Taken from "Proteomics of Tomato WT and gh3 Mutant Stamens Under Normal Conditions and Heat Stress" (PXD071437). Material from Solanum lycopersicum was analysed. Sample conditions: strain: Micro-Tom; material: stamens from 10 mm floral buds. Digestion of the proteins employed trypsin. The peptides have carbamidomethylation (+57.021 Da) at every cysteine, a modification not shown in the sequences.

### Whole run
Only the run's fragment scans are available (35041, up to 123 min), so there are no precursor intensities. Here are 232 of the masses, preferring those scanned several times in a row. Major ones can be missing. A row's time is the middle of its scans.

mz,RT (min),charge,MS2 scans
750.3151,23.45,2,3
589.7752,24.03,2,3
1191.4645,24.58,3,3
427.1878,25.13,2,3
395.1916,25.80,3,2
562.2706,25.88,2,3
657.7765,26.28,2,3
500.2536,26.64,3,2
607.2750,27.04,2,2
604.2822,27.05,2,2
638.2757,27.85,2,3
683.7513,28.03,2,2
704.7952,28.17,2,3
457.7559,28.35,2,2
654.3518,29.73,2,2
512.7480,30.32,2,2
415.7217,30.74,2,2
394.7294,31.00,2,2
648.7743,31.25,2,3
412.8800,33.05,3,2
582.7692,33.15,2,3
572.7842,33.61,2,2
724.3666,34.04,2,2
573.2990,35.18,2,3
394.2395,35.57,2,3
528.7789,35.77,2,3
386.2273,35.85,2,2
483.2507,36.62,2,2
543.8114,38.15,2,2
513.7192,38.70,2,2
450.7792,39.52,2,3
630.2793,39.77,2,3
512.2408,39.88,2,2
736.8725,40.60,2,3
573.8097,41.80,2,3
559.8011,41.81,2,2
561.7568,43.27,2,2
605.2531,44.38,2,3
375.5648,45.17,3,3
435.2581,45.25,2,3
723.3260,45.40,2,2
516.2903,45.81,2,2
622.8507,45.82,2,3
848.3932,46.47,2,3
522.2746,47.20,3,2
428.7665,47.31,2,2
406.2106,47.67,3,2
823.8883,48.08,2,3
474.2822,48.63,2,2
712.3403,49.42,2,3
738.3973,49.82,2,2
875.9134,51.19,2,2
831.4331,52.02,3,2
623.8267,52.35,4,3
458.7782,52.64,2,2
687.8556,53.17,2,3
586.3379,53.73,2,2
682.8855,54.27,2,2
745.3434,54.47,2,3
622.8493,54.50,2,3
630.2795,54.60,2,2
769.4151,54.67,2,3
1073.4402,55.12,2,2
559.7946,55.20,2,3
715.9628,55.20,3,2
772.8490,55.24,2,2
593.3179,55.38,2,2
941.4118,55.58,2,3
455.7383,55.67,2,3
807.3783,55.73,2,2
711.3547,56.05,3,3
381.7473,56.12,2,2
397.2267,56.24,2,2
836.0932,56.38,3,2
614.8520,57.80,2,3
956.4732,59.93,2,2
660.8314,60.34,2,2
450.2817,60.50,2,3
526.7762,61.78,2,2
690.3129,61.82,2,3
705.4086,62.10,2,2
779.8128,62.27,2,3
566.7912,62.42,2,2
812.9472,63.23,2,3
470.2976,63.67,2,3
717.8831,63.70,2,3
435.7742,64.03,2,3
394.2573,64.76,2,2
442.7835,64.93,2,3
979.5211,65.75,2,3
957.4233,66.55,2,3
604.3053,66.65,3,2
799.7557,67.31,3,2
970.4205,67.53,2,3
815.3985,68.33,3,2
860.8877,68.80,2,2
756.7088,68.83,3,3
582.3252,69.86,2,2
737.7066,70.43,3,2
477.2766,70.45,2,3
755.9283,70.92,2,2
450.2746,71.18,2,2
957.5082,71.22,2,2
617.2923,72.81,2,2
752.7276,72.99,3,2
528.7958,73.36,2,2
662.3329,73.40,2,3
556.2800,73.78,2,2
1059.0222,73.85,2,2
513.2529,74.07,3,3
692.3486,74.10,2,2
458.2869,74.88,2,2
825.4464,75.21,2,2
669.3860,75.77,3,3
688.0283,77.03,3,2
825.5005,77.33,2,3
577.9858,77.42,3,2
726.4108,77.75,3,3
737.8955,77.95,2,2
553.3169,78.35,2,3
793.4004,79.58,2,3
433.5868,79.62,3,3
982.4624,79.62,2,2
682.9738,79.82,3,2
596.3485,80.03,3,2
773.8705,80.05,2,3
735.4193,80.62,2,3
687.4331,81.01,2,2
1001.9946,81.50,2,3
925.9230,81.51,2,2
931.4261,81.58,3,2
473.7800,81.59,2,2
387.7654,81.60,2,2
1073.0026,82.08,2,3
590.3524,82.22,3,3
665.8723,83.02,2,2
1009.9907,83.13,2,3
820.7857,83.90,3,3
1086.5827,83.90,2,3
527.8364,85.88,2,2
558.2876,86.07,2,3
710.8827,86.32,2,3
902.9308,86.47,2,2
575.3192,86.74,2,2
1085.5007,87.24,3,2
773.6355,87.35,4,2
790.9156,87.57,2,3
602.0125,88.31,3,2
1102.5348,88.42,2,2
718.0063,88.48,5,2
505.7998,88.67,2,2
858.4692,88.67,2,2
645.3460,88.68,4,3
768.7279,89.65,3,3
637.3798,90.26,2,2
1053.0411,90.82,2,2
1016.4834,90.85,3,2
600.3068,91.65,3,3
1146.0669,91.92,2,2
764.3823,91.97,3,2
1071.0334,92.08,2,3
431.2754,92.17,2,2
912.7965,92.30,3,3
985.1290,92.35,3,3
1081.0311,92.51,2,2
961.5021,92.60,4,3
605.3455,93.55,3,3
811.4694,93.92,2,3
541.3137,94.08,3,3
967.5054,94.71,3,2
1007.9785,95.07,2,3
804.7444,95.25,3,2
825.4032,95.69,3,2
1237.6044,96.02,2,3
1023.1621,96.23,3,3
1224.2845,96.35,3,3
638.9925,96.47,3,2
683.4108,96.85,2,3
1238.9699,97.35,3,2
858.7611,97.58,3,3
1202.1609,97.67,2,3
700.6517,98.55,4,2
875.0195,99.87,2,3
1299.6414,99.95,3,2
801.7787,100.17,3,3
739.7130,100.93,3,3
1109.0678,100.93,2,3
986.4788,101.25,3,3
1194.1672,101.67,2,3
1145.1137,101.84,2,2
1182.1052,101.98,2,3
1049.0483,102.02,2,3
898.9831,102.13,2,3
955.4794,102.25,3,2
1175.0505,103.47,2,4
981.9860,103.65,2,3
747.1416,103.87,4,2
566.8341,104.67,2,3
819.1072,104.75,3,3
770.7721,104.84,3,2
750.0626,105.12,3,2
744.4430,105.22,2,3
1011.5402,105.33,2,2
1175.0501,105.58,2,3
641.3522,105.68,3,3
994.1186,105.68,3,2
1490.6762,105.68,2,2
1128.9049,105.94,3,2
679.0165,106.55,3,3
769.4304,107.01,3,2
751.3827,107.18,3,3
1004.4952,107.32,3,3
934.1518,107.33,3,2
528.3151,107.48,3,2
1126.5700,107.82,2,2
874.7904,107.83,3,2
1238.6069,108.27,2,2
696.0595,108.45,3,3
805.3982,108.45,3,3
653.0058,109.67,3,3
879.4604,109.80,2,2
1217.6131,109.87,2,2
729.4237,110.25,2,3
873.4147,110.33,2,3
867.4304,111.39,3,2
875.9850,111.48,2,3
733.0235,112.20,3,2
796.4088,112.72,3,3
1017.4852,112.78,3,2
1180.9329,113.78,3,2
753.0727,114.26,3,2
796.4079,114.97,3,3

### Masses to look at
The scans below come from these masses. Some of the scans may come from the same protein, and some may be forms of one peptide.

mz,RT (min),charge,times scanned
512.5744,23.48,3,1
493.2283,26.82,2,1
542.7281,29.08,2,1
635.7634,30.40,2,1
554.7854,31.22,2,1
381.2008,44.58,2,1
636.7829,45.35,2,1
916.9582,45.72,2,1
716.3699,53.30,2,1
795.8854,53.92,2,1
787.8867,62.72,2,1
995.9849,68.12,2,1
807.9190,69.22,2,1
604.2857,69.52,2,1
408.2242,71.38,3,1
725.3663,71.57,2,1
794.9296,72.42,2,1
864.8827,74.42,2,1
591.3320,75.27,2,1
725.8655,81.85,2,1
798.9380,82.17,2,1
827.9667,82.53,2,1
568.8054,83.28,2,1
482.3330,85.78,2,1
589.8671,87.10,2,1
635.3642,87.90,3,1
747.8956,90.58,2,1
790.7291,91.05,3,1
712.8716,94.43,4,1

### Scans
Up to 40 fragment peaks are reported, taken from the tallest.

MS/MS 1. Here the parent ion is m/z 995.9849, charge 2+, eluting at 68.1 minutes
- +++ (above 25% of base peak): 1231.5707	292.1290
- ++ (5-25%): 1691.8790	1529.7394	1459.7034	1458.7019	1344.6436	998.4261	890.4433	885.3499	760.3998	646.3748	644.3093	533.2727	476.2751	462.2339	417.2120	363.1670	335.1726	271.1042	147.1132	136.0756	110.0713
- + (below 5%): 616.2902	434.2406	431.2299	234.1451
Match: AGYAVANLPEDDEGLEISK
P(correct): 0.99
From: RNA helicase (A0A3Q7HCY8)
Peak annotations: imm. Y = 136.0756 | y1 = 147.1132 | y2 = 234.1451 | b3 = 292.1290 | a4 = 335.1726 | b4 = 363.1670 | a5 = 434.2406 | b5 = 462.2339 | y4 = 476.2751 | b6 = 533.2727 | y11++ = 616.2902 | y6 = 646.3748 | b8 = 760.3998 | y8 = 890.4433 | y11 = 1231.5707 | y12 = 1344.6436 | y13 = 1458.7019 | y14 = 1529.7394

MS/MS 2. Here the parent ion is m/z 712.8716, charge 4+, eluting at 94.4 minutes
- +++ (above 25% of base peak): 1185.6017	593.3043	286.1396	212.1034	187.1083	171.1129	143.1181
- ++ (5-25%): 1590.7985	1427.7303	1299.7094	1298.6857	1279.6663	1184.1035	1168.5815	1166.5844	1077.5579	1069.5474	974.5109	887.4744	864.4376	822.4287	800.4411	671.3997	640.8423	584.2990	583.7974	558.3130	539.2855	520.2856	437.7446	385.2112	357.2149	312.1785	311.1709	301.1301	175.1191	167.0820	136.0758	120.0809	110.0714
Match: GLDVPNVDLVVHYELPNSSEIFVHR
P(correct): 0.99
From: RNA helicase (A0A3Q7HCY8)
Peak annotations: imm. H = 110.0714 | imm. F = 120.0809 | imm. Y = 136.0758 | a2 = 143.1181 | b2 = 171.1129 | y1 = 175.1191 | internal-PN = 212.1034 | b3 = 286.1396 | internal-HY = 301.1301 | internal-VPN = 311.1709 | y2 = 312.1785 | a4 = 357.2149 | b4 = 385.2112 | internal-PNVDL = 539.2855 | y4 = 558.3130 | y10-H2O++ = 584.2990 | y10++ = 593.3043 | y11-H2O++ = 640.8423 | y5 = 671.3997 | y6 = 800.4411 | y14++ = 864.4376 | y7 = 887.4744 | y8 = 974.5109 | y18++ = 1077.5579 | y10-NH3 = 1168.5815 | y20++ = 1184.1035 | y10 = 1185.6017 | y11 = 1298.6857 | y12 = 1427.7303 | y13 = 1590.7985

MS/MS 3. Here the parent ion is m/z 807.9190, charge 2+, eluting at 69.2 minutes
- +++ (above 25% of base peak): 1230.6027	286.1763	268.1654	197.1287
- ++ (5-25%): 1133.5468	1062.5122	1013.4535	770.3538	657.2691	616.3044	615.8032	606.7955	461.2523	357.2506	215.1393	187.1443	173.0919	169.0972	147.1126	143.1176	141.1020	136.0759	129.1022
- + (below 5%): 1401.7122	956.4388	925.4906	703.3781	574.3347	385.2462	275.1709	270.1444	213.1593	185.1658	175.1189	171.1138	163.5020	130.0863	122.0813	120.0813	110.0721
Match: ITAVPATEEEIWGAK
P(correct): 0.99
From: DUF3700 domain-containing protein (LOC101253225, A0A3Q7EHY8)
Peak annotations: y1-H2O = 129.1022 | y1-NH3 = 130.0863 | internal-PA-CO = 141.1020 | internal-AV-CO = 143.1176 | y1 = 147.1126 | internal-PA = 169.0972 | internal-AV = 171.1138 | internal-TA = 173.0919 | a2 = 187.1443 | b2-H2O = 197.1287 | b2 = 215.1393 | b3-H2O = 268.1654 | internal-PAT = 270.1444 | y3 = 275.1709 | b3 = 286.1763 | a4 = 357.2506 | b4 = 385.2462 | y4 = 461.2523 | y5 = 574.3347 | y11-H2O++ = 606.7955 | y11++ = 615.8032 | internal-PATEEE = 657.2691 | y6 = 703.3781 | y9 = 1062.5122 | y10 = 1133.5468 | y11 = 1230.6027

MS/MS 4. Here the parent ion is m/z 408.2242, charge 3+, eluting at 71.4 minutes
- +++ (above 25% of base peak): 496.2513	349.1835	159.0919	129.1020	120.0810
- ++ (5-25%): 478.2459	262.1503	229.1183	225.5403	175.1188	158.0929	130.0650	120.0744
Match: LKIDAWFSSR
P(correct): 0.85
Other possibilities: none of these (confidence 0.15)
Peak annotations: imm. F = 120.0810 | y1-NH3 = 158.0929 | imm. W = 159.0919 | y1 = 175.1188 | internal-ID = 229.1183 | y2 = 262.1503 | y3 = 349.1835 | y4-H2O = 478.2459 | y4 = 496.2513

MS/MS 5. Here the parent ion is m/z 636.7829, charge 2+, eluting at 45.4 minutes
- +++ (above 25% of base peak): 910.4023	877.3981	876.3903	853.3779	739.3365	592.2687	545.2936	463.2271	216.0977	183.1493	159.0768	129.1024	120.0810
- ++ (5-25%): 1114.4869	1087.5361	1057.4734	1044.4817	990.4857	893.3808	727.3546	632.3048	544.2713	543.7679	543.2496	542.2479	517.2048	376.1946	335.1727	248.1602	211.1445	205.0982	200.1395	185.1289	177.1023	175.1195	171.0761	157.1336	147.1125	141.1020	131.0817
Match: TGGFGNFESSNR
P(correct): 0.99
From: RNA helicase (A0A3Q7HCY8)
Peak annotations: imm. F = 120.0810 | a2 = 131.0817 | b2 = 159.0768 | y1 = 175.1195 | internal-GF-CO = 177.1023 | internal-GF = 205.0982 | b3 = 216.0977 | y3 = 376.1946 | y4 = 463.2271 | b6-NH3 = 517.2048 | y5 = 592.2687 | y6 = 739.3365 | y7 = 853.3779 | y8-NH3 = 893.3808 | y8 = 910.4023 | y9 = 1057.4734 | y10 = 1114.4869

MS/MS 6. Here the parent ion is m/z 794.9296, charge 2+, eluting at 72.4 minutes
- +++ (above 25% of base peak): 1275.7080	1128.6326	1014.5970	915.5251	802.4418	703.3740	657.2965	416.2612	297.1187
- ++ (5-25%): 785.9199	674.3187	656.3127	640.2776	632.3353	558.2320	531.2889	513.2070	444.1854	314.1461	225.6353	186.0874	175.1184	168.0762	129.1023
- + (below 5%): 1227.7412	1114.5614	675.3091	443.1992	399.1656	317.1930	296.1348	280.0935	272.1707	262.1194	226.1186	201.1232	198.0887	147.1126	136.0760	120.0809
Match: QGQFNVLVATDVAAR
P(correct): 0.99
From: RNA helicase (A0A3Q7HCY8)
Peak annotations: imm. F = 120.0809 | b2-H2O = 168.0762 | y1 = 175.1184 | b2 = 186.0874 | internal-FN = 262.1194 | b3-H2O = 296.1348 | b3-NH3 = 297.1187 | b3 = 314.1461 | y3 = 317.1930 | y4 = 416.2612 | b4-H2O = 443.1992 | b4-NH3 = 444.1854 | y5 = 531.2889 | b5-NH3 = 558.2320 | y6 = 632.3353 | b6-H2O = 656.3127 | b6-NH3 = 657.2965 | b6 = 674.3187 | y7 = 703.3740 | prec-H2O++ = 785.9199 | y8 = 802.4418 | y9 = 915.5251 | y10 = 1014.5970 | y11 = 1128.6326 | y12 = 1275.7080

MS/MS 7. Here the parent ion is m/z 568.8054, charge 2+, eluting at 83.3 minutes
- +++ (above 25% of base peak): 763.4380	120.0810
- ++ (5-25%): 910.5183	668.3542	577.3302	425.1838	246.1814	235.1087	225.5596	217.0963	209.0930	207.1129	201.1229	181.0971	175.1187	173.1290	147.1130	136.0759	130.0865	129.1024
Match: EPFSVMSLVK
P(correct): 0.99
From: ER membrane protein complex subunit 7 beta-sandwich domain-containing protein (LOC101262544, A0A3Q7HNI8)
Peak annotations: imm. F = 120.0810 | y1-H2O = 129.1024 | y1-NH3 = 130.0865 | y1 = 147.1130 | internal-SL-CO = 173.1290 | internal-SL = 201.1229 | internal-FS-CO = 207.1129 | b2-H2O = 209.0930 | internal-FS-H2O = 217.0963 | internal-FS = 235.1087 | y2 = 246.1814 | y7 = 763.4380

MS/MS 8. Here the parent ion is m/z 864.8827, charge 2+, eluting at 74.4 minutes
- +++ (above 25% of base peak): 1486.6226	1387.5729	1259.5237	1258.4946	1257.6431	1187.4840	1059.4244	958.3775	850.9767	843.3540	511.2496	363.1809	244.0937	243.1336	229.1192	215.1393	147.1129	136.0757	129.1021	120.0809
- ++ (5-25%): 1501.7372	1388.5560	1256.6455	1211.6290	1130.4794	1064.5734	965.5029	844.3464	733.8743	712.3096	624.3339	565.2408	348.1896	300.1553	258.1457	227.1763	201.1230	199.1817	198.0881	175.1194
Match: IEVEAGATDMFSDMGR
P(correct): 0.99
From: RNA helicase (A0A3Q7HCY8)
Peak annotations: imm. F = 120.0809 | y1 = 175.1194 | internal-EV-CO = 201.1230 | a2 = 215.1393 | internal-EV = 229.1192 | b2 = 243.1336 | internal-VEA = 300.1553 | y3 = 363.1809 | y5 = 565.2408 | y6 = 712.3096 | y7 = 843.3540 | y8 = 958.3775 | y9 = 1059.4244 | y11 = 1187.4840 | y13 = 1387.5729 | y14 = 1486.6226

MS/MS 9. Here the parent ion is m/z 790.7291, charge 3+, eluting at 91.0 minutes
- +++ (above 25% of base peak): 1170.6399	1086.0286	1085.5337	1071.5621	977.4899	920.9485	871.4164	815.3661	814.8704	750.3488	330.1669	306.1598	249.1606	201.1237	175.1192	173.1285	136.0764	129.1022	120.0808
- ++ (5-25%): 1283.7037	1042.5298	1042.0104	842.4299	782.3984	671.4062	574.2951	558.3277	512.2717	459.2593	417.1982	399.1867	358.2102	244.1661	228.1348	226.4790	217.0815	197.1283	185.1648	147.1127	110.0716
Match: SLSELVLEPLRDEQYYEMR
P(correct): 0.99
From: ER membrane protein complex subunit 7 beta-sandwich domain-containing protein (LOC101262544, A0A3Q7HNI8)
Peak annotations: imm. Y = 136.0764 | a2 = 173.1285 | y1 = 175.1192 | b2 = 201.1237 | internal-SE = 217.0815 | y2 = 306.1598 | internal-LSE = 330.1669 | b4-H2O = 399.1867 | b4 = 417.1982 | b5-H2O = 512.2717 | y11++ = 750.3488 | y12++ = 814.8704 | y12++ M+1 = 815.3661 | y13++ = 871.4164 | y14++ = 920.9485 | y15++ = 977.4899 | y16++ = 1042.0104 | y17++ = 1085.5337 | y17++ M+1 = 1086.0286

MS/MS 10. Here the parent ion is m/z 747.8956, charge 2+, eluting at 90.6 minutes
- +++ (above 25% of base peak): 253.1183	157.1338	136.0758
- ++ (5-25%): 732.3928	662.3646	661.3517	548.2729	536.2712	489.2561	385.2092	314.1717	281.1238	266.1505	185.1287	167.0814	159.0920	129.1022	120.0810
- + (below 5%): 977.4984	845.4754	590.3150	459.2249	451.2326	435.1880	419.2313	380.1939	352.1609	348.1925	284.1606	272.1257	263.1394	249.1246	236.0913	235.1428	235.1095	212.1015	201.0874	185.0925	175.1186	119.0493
Match: AIEAYLLANPSVYA
P(correct): 0.98
From: PR10 protein (K4CWC4)
Peak annotations: imm. Y = 136.0758 | a2 = 157.1338 | internal-PS-H2O = 167.0814 | internal-PS = 185.0925 | b2 = 185.1287 | internal-EA = 201.0874 | internal-NP = 212.1015 | y2-H2O = 235.1095 | internal-VY-CO = 235.1428 | y2 = 253.1183 | internal-VY = 263.1394 | internal-PSV-H2O = 266.1505 | internal-PSV = 284.1606 | b3 = 314.1717 | internal-AYL = 348.1925 | b4 = 385.2092 | y5 = 536.2712 | b5 = 548.2729 | b6 = 661.3517 | b8 = 845.4754

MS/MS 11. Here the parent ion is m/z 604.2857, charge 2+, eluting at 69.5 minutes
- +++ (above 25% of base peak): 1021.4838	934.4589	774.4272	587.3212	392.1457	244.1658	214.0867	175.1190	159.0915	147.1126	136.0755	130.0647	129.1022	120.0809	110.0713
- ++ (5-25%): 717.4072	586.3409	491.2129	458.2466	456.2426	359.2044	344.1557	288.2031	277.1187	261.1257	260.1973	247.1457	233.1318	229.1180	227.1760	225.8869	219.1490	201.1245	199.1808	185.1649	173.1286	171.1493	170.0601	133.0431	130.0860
Match: WSCGPANLFR
P(correct): 0.99
From: glucomannan 4-beta-mannosyltransferase (LOC101245618, A0A3Q7IZC8)
Peak annotations: imm. F = 120.0809 | imm. C(cam) = 133.0431 | imm. W = 159.0915 | y1 = 175.1190 | y6++ = 359.2044 | y6 = 717.4072 | y7 = 774.4272 | y8 = 934.4589 | y9 = 1021.4838

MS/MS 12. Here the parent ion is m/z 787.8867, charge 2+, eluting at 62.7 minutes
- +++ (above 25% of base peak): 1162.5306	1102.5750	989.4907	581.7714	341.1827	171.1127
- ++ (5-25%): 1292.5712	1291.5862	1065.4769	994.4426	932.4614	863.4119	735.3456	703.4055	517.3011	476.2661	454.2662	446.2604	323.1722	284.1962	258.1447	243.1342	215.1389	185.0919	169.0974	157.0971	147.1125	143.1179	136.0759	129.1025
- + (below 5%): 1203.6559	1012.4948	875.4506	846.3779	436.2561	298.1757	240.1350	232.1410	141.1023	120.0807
Match: AVLEPAMQGSDMIGR
P(correct): 0.99
From: RNA helicase (A0A3Q7HCY8)
Peak annotations: internal-PA-CO = 141.1023 | a2 = 143.1179 | internal-PA = 169.0974 | b2 = 171.1127 | internal-LE-CO = 215.1389 | y2 = 232.1410 | internal-LE = 243.1342 | b3 = 284.1962 | y4 = 476.2661 | y11++ = 581.7714 | y7 = 735.3456 | y8-NH3 = 846.3779 | y8 = 863.4119 | y9 = 994.4426 | y10 = 1065.4769 | y11 = 1162.5306 | y12 = 1291.5862

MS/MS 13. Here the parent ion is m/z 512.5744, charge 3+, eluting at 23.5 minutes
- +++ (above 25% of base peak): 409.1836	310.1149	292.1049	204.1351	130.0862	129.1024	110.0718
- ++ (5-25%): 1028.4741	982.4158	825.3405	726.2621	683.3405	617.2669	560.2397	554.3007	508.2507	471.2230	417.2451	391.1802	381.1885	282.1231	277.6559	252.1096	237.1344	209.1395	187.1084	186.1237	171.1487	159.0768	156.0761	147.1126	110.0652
Match: GDHVVSEEEHNVGK
P(correct): 0.99
From: PR10 protein (K4CWC4)
Peak annotations: imm. H = 110.0718 | y1-H2O = 129.1024 | y1-NH3 = 130.0862 | y1 = 147.1126 | y2-H2O = 186.1237 | y2-NH3 = 187.1084 | y2 = 204.1351 | internal-HV-CO = 209.1395 | internal-HV = 237.1344 | internal-HN = 252.1096 | y5++ = 277.6559 | a3 = 282.1231 | b3-H2O = 292.1049 | b3 = 310.1149 | a4 = 381.1885 | b4-H2O = 391.1802 | b4 = 409.1836 | y4 = 417.2451 | y8++ = 471.2230 | b5 = 508.2507 | y5 = 554.3007 | b10++ = 560.2397 | b11++ = 617.2669 | y6 = 683.3405 | b9 = 982.4158 | y9 = 1028.4741

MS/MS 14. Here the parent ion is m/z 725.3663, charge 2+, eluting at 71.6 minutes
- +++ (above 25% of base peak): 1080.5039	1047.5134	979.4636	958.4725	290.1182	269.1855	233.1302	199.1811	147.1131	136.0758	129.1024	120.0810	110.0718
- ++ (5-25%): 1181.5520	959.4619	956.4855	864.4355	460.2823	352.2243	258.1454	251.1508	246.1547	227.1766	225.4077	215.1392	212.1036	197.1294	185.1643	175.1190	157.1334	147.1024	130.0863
Match: none found

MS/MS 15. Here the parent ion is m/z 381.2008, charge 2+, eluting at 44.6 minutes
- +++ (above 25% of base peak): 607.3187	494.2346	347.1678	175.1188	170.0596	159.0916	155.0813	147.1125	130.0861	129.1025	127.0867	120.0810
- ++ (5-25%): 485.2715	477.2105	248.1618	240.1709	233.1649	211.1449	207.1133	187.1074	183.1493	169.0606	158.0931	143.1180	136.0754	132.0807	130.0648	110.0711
Match: GPLFGDR
P(correct): 0.75
Other possibilities: none of these (confidence 0.25)
From: glucomannan 4-beta-mannosyltransferase (LOC101245618, A0A3Q7IZC8), if the peptide is right
Peak annotations: imm. F = 120.0810 | a2 = 127.0867 | b2 = 155.0813 | y1-NH3 = 158.0931 | y1 = 175.1188 | internal-PL-CO = 183.1493 | internal-PL = 211.1449 | a3 = 240.1709 | y3 = 347.1678 | y4-NH3 = 477.2105 | y4 = 494.2346 | y5 = 607.3187

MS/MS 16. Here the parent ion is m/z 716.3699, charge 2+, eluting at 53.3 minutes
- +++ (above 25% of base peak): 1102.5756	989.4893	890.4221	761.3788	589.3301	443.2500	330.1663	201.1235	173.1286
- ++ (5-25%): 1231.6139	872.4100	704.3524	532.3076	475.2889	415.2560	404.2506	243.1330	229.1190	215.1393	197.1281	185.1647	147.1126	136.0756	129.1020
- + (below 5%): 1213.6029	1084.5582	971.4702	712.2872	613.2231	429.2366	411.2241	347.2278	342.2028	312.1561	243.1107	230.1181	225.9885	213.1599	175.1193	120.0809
Match: SIEIVEGDGGAGSIK
P(correct): 0.99
From: PR10 protein (K4CWC4)
Peak annotations: y1-H2O = 129.1020 | y1 = 147.1126 | a2 = 173.1286 | internal-IV-CO = 185.1647 | b2 = 201.1235 | internal-IV = 213.1599 | internal-IE-CO = 215.1393 | internal-VE = 229.1190 | internal-GGAG = 243.1107 | internal-IE = 243.1330 | b3-H2O = 312.1561 | b3 = 330.1663 | internal-EIV = 342.2028 | y3 = 347.2278 | y4 = 404.2506 | a4 = 415.2560 | b4 = 443.2500 | y5 = 475.2889 | y6 = 532.3076 | y7 = 589.3301 | y8 = 704.3524 | y9 = 761.3788 | y10-H2O = 872.4100 | y10 = 890.4221 | y11-H2O = 971.4702 | y11 = 989.4893 | y12-H2O = 1084.5582 | y12 = 1102.5756 | y13-H2O = 1213.6029 | y13 = 1231.6139

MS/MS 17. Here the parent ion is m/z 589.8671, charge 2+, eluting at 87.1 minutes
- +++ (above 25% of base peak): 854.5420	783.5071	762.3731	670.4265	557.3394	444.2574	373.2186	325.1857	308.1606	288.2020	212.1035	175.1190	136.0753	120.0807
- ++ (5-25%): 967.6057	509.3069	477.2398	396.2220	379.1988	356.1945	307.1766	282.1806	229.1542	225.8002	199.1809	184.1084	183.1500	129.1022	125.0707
Match: NPLALILAPTR
P(correct): 0.99
From: RNA helicase (A0A3Q7HCY8)
Peak annotations: y1 = 175.1190 | a2 = 184.1084 | b2 = 212.1035 | internal-PLA = 282.1806 | b3-H2O = 307.1766 | b3-NH3 = 308.1606 | b3 = 325.1857 | y3-NH3 = 356.1945 | y3 = 373.2186 | b4-NH3 = 379.1988 | b4 = 396.2220 | y4 = 444.2574 | b5 = 509.3069 | y5 = 557.3394 | y6 = 670.4265 | y7 = 783.5071 | y8 = 854.5420

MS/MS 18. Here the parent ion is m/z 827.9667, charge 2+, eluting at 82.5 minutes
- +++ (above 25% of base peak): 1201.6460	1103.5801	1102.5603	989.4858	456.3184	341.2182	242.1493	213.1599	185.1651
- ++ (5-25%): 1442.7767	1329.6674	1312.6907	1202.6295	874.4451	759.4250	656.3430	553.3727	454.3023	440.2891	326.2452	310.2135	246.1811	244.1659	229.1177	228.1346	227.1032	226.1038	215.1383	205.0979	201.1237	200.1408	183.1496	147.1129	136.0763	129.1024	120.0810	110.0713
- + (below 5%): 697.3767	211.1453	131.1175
Match: LVIQVLDDSTDPIVK
P(correct): 0.99
From: glucomannan 4-beta-mannosyltransferase (LOC101245618, A0A3Q7IZC8)
Peak annotations: y1-H2O = 129.1024 | y1 = 147.1129 | internal-PI-CO = 183.1496 | a2 = 185.1651 | internal-QV-CO = 200.1408 | internal-LD-CO = 201.1237 | internal-PI = 211.1453 | b2 = 213.1599 | internal-QV = 228.1346 | internal-LD = 229.1177 | internal-IQ = 242.1493 | y2 = 246.1811 | internal-PIV = 310.2135 | b3 = 326.2452 | internal-VIQ = 341.2182 | internal-VIQV = 440.2891 | b4 = 454.3023 | y4 = 456.3184 | b5 = 553.3727 | y12-H2O++ = 656.3430 | y7 = 759.4250 | y8 = 874.4451 | y9 = 989.4858 | y10 = 1102.5603 | y11 = 1201.6460 | y13 = 1442.7767

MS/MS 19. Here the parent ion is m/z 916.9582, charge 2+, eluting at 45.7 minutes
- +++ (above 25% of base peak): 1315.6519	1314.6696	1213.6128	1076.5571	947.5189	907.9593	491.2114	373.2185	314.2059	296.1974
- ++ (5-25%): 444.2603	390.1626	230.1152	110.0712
Match: GVNTFTHESTTTIAPTR
P(correct): 0.90
From: PR10 protein (K4CWC4)
Peak annotations: imm. H = 110.0712 | y3 = 373.2185 | y4 = 444.2603 | prec-H2O++ = 907.9593 | y9 = 947.5189 | y10 = 1076.5571 | y11 = 1213.6128 | y12 = 1314.6696

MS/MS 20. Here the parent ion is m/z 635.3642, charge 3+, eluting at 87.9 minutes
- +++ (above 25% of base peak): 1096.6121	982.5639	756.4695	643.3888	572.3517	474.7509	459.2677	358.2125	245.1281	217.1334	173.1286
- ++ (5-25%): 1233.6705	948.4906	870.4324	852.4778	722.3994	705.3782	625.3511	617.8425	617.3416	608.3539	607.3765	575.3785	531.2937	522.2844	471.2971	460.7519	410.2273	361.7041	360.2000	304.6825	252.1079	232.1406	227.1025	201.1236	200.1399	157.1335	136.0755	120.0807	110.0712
Match: SIPFLIHNPEIALVQGR
P(correct): 0.99
From: glucomannan 4-beta-mannosyltransferase (LOC101245618, A0A3Q7IZC8)
Peak annotations: imm. H = 110.0712 | imm. F = 120.0807 | a2 = 173.1286 | b2 = 201.1236 | internal-PF-CO = 217.1334 | internal-PE = 227.1025 | y2 = 232.1406 | internal-PF = 245.1281 | internal-HN = 252.1079 | internal-IPF = 358.2125 | y3 = 360.2000 | y4 = 459.2677 | internal-IPFL = 471.2971 | y5 = 572.3517 | internal-PFLIH = 608.3539 | y11++ = 617.3416 | y6 = 643.3888 | internal-PFLIHN = 722.3994 | y7 = 756.4695 | y15++ = 852.4778 | y9 = 982.5639 | y10 = 1096.6121 | y11 = 1233.6705

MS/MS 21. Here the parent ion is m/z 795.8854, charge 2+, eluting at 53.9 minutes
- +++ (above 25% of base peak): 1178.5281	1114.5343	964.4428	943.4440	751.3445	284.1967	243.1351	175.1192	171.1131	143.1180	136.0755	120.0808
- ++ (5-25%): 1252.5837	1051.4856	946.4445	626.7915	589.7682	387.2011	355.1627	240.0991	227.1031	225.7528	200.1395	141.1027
Against scan 12, the neutral mass is about 16.00 Da heavier. The peaks in common include scan 12's b2 and b3. Shifted by that mass, divided by the ion's charge: that scan's y7 to 751.3445, y11 to 1178.5281, y11++ to 589.7682.
Match: AVLEPAMQGSDM[Oxidation]IGR
P(correct): 0.80
Other possibilities: AVLEPAM[Oxidation]QGSDMIGR (confidence 0.10)
The fragments leave the site open.
From: RNA helicase (A0A3Q7HCY8)
Peak annotations (best match): a2 = 143.1180 | b2 = 171.1131 | y1 = 175.1192 | b3 = 284.1967 | y11++ = 589.7682 | y7 = 751.3445 | y9-CH4SO = 946.4445 | y11-CH4SO = 1114.5343 | y11 = 1178.5281

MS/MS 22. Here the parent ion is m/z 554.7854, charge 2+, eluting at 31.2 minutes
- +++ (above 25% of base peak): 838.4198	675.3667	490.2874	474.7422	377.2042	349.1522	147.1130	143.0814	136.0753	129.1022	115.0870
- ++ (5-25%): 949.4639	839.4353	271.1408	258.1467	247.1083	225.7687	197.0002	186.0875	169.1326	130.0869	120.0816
Match: AAQYGQITEK
P(correct): 0.99
From: Double-stranded DNA-binding protein (LOC101265990, A0A3Q7F298)
Peak annotations: a2 = 115.0870 | y1-H2O = 129.1022 | y1-NH3 = 130.0869 | imm. Y = 136.0753 | b2 = 143.0814 | y1 = 147.1130 | internal-GQ = 186.0875 | y2-H2O = 258.1467 | b3 = 271.1408 | internal-QYG = 349.1522 | y3 = 377.2042 | y8-H2O++ = 474.7422 | y4 = 490.2874 | y6 = 675.3667 | y8-NH3 = 949.4639

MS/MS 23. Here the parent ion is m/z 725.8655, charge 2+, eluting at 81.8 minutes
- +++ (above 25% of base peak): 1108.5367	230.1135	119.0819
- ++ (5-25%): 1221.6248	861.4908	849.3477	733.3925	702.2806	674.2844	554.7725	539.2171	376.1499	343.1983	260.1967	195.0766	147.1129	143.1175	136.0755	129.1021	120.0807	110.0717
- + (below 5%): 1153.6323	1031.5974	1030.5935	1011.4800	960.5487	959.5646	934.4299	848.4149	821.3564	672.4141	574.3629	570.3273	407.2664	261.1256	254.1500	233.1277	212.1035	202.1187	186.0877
Match: TQLPYDYYFLK
P(correct): 0.99
From: Transmembrane 9 superfamily member (LOC101253461, A0A3Q7JWE1)
Peak annotations: imm. F = 120.0807 | y1-H2O = 129.1021 | imm. Y = 136.0755 | y1 = 147.1129 | a2 = 202.1187 | b2-H2O = 212.1035 | b2 = 230.1135 | internal-PY-CO = 233.1277 | y2 = 260.1967 | internal-PY = 261.1256 | b3 = 343.1983 | internal-PYD = 376.1499 | y3 = 407.2664 | internal-PYDY = 539.2171 | y8++ = 554.7725 | y4 = 570.3273 | internal-PYDYY = 702.2806 | y5 = 733.3925 | y6 = 848.4149 | internal-PYDYYF = 849.3477 | y7 = 1011.4800 | y8 = 1108.5367 | y9 = 1221.6248

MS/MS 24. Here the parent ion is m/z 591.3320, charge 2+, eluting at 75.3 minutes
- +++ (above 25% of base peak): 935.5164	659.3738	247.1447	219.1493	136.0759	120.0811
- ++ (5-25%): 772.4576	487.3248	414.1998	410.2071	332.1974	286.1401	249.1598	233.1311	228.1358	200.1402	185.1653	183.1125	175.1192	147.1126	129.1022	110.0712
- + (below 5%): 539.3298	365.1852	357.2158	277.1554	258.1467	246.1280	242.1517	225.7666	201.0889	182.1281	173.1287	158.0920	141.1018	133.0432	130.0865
Match: FVYLGDLQVK
P(correct): 0.99
From: glucomannan 4-beta-mannosyltransferase (LOC101245618, A0A3Q7IZC8)
Peak annotations: imm. F = 120.0811 | y1-H2O = 129.1022 | y1-NH3 = 130.0865 | imm. Y = 136.0759 | y1 = 147.1126 | internal-QV-CO = 200.1402 | a2 = 219.1493 | internal-QV = 228.1358 | internal-LQ = 242.1517 | b2 = 247.1447 | internal-YL-CO = 249.1598 | internal-YL = 277.1554 | internal-LGD = 286.1401 | y3-NH3 = 357.2158 | b3 = 410.2071 | internal-GDLQ = 414.1998 | y4 = 487.3248 | y6 = 659.3738 | y7 = 772.4576 | y8 = 935.5164

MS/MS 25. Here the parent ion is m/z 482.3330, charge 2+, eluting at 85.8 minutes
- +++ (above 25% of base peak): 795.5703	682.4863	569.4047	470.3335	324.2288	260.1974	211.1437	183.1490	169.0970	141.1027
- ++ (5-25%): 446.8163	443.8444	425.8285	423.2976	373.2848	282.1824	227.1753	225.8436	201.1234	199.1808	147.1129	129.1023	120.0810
Match: APLLVPLLK
P(correct): 0.99
From: glucomannan 4-beta-mannosyltransferase (LOC101245618, A0A3Q7IZC8)
Peak annotations: y1-H2O = 129.1023 | a2 = 141.1027 | y1 = 147.1129 | b2 = 169.0970 | internal-PL-CO = 183.1490 | internal-LL-CO = 199.1808 | internal-PL = 211.1437 | internal-LL = 227.1753 | y2 = 260.1974 | b3 = 282.1824 | internal-PLL = 324.2288 | y3 = 373.2848 | internal-PLLV = 423.2976 | y8++ = 446.8163 | y4 = 470.3335 | y5 = 569.4047 | y6 = 682.4863 | y7 = 795.5703

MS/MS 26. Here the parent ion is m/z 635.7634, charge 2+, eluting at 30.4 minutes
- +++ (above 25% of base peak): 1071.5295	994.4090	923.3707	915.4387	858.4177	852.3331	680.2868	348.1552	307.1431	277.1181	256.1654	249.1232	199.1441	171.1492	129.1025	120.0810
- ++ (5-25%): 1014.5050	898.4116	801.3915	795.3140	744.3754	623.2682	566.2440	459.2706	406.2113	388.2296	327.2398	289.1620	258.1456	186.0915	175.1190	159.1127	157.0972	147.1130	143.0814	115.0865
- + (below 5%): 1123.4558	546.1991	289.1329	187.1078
Match: FEAAGDGGCVCK
P(correct): 0.99
From: PR10 protein (K4CWC4)
Peak annotations: internal-AA-CO = 115.0865 | imm. F = 120.0810 | y1-H2O = 129.1025 | internal-AA = 143.0814 | y1 = 147.1130 | a2 = 249.1232 | b2 = 277.1181 | y2-H2O = 289.1329 | y2 = 307.1431 | b3 = 348.1552 | y3 = 406.2113 | y4 = 566.2440 | y5 = 623.2682 | y6 = 680.2868 | y7 = 795.3140 | y8 = 852.3331 | y9 = 923.3707 | y10 = 994.4090 | y11 = 1123.4558

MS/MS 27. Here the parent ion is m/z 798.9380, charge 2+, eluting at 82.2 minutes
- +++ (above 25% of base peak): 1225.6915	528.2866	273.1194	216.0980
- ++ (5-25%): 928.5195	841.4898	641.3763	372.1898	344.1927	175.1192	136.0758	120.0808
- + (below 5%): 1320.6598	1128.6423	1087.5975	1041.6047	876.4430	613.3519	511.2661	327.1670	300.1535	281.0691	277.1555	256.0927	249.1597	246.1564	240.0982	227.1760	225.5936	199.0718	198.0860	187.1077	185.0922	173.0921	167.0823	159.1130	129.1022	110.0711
Match: SQGVPSLSSLLPGAQR
P(correct): 0.99
From: ER membrane protein complex subunit 7 beta-sandwich domain-containing protein (LOC101262544, A0A3Q7HNI8)
Peak annotations: internal-PS-H2O = 167.0823 | y1 = 175.1192 | internal-PS = 185.0922 | b2-H2O = 198.0860 | b2-NH3 = 199.0718 | b2 = 216.0980 | internal-LL = 227.1760 | b3-NH3 = 256.0927 | b3 = 273.1194 | a4 = 344.1927 | b4 = 372.1898 | y5-NH3 = 511.2661 | y5 = 528.2866 | y12++ = 613.3519 | y6 = 641.3763 | y8 = 841.4898 | y9 = 928.5195 | y10 = 1041.6047 | y11 = 1128.6423 | y12 = 1225.6915

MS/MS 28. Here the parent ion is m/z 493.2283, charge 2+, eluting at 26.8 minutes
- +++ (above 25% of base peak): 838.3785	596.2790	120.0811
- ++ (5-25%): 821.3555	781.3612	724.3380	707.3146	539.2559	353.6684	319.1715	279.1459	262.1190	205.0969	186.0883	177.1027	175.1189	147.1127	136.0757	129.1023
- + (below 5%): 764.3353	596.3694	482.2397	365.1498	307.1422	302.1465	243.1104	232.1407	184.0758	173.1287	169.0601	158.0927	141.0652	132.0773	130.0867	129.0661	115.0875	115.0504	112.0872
Match: FGGQGGYSGR
P(correct): 0.99
From: RNA helicase (A0A3Q7HCY8)
Peak annotations: imm. R-NH3 = 112.0872 | internal-GG = 115.0504 | imm. F = 120.0811 | imm. Y = 136.0757 | y1-NH3 = 158.0927 | y1 = 175.1189 | a2 = 177.1027 | internal-GQ = 186.0883 | b2 = 205.0969 | y2 = 232.1407 | internal-GGQ = 243.1104 | b3 = 262.1190 | y3-NH3 = 302.1465 | y3 = 319.1715 | y7-H2O++ = 353.6684 | y4 = 482.2397 | y5 = 539.2559 | y6 = 596.2790 | y7-NH3 = 707.3146 | y7 = 724.3380 | y8-NH3 = 764.3353 | y8 = 781.3612 | y9-NH3 = 821.3555 | y9 = 838.3785

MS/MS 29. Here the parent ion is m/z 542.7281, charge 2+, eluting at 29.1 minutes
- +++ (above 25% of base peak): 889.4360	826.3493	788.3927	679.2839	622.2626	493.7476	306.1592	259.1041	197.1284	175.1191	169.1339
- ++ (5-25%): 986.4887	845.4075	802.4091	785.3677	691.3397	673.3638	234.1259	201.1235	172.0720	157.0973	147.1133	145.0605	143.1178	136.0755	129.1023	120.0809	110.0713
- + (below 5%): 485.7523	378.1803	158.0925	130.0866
Match: SGNFGGSGDMR
P(correct): 0.99
From: RNA helicase (A0A3Q7HCY8)
Peak annotations: imm. F = 120.0809 | b2 = 145.0605 | y1-NH3 = 158.0925 | y1 = 175.1191 | b3 = 259.1041 | y2 = 306.1592 | y6 = 622.2626 | y7 = 679.2839 | y8 = 826.3493
Apparently also in the isolation window: VPSEQEQLR, charge 2, m/z 543.28; its peaks: b2 = 197.1284 | y5 = 673.3638 | y6 = 802.4091 | y7 = 889.4360 | y8 = 986.4887

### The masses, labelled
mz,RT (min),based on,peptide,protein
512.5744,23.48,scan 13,GDHVVSEEEHNVGK,PR10 protein (K4CWC4)
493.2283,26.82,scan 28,FGGQGGYSGR,RNA helicase (A0A3Q7HCY8)
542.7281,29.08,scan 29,SGNFGGSGDMR,RNA helicase (A0A3Q7HCY8)
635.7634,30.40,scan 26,FEAAGDGGCVCK,PR10 protein (K4CWC4)
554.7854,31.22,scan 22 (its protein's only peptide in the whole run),AAQYGQITEK,Double-stranded DNA-binding protein (A0A3Q7F298) (rests on one peptide)
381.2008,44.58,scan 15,GPLFGDR (uncertain),"glucomannan 4-beta-mannosyltransferase (A0A3Q7IZC8), if the peptide is right"
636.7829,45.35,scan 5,TGGFGNFESSNR,RNA helicase (A0A3Q7HCY8)
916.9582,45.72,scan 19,GVNTFTHESTTTIAPTR,PR10 protein (K4CWC4)
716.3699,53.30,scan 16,SIEIVEGDGGAGSIK,PR10 protein (K4CWC4)
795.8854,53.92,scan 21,AVLEPAMQGSDM[Oxidation]IGR (site uncertain),RNA helicase (A0A3Q7HCY8)
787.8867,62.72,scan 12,AVLEPAMQGSDMIGR,RNA helicase (A0A3Q7HCY8)
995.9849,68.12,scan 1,AGYAVANLPEDDEGLEISK,RNA helicase (A0A3Q7HCY8)
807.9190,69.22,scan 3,ITAVPATEEEIWGAK,DUF3700 domain-containing protein (A0A3Q7EHY8)
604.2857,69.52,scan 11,WSCGPANLFR,glucomannan 4-beta-mannosyltransferase (A0A3Q7IZC8)
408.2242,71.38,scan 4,LKIDAWFSSR,-
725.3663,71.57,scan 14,not assigned,-
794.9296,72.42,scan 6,QGQFNVLVATDVAAR,RNA helicase (A0A3Q7HCY8)
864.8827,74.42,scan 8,IEVEAGATDMFSDMGR,RNA helicase (A0A3Q7HCY8)
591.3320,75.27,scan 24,FVYLGDLQVK,glucomannan 4-beta-mannosyltransferase (A0A3Q7IZC8)
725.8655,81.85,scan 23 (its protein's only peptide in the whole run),TQLPYDYYFLK,Transmembrane 9 superfamily member (A0A3Q7JWE1) (rests on one peptide)
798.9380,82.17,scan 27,SQGVPSLSSLLPGAQR,ER membrane protein complex subunit 7 beta-sandwich domain-containing protein (A0A3Q7HNI8)
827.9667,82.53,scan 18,LVIQVLDDSTDPIVK,glucomannan 4-beta-mannosyltransferase (A0A3Q7IZC8)
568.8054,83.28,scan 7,EPFSVMSLVK,ER membrane protein complex subunit 7 beta-sandwich domain-containing protein (A0A3Q7HNI8)
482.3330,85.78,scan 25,APLLVPLLK,glucomannan 4-beta-mannosyltransferase (A0A3Q7IZC8)
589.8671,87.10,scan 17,NPLALILAPTR,RNA helicase (A0A3Q7HCY8)
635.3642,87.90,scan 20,SIPFLIHNPEIALVQGR,glucomannan 4-beta-mannosyltransferase (A0A3Q7IZC8)
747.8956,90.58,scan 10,AIEAYLLANPSVYA,PR10 protein (K4CWC4)
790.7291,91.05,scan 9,SLSELVLEPLRDEQYYEMR,ER membrane protein complex subunit 7 beta-sandwich domain-containing protein (A0A3Q7HNI8)
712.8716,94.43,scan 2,GLDVPNVDLVVHYELPNSSEIFVHR,RNA helicase (A0A3Q7HCY8)

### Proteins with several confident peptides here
- Scans 1, 2, 5, 6, 8, 12, 17, 21, 28 and 29: 9 peptides of RNA helicase (A0A3Q7HCY8). These scans cover residues 83-101, 126-140, 171-181, 389-428, 470-485, 519-528, 552-562 and 588-599 of its 630 residues.
- Scans 7, 9 and 27: 3 peptides of ER membrane protein complex subunit 7 beta-sandwich domain-containing protein (LOC101262544, A0A3Q7HNI8). These scans cover residues 120-148 and 186-201 of its 203 residues.
- Scans 10, 13, 16, 19 and 26: 5 peptides of PR10 protein (K4CWC4). These scans cover residues 2-18, 41-55, 105-116, 125-138 and 147-160 of its 160 residues.
- Scans 11, 18, 20, 24 and 25: 5 peptides of glucomannan 4-beta-mannosyltransferase (LOC101245618, A0A3Q7IZC8). These scans cover residues 24-32, 120-134, 199-215, 294-303 and 320-329 of its 524 residues. Scan 15 may belong here too.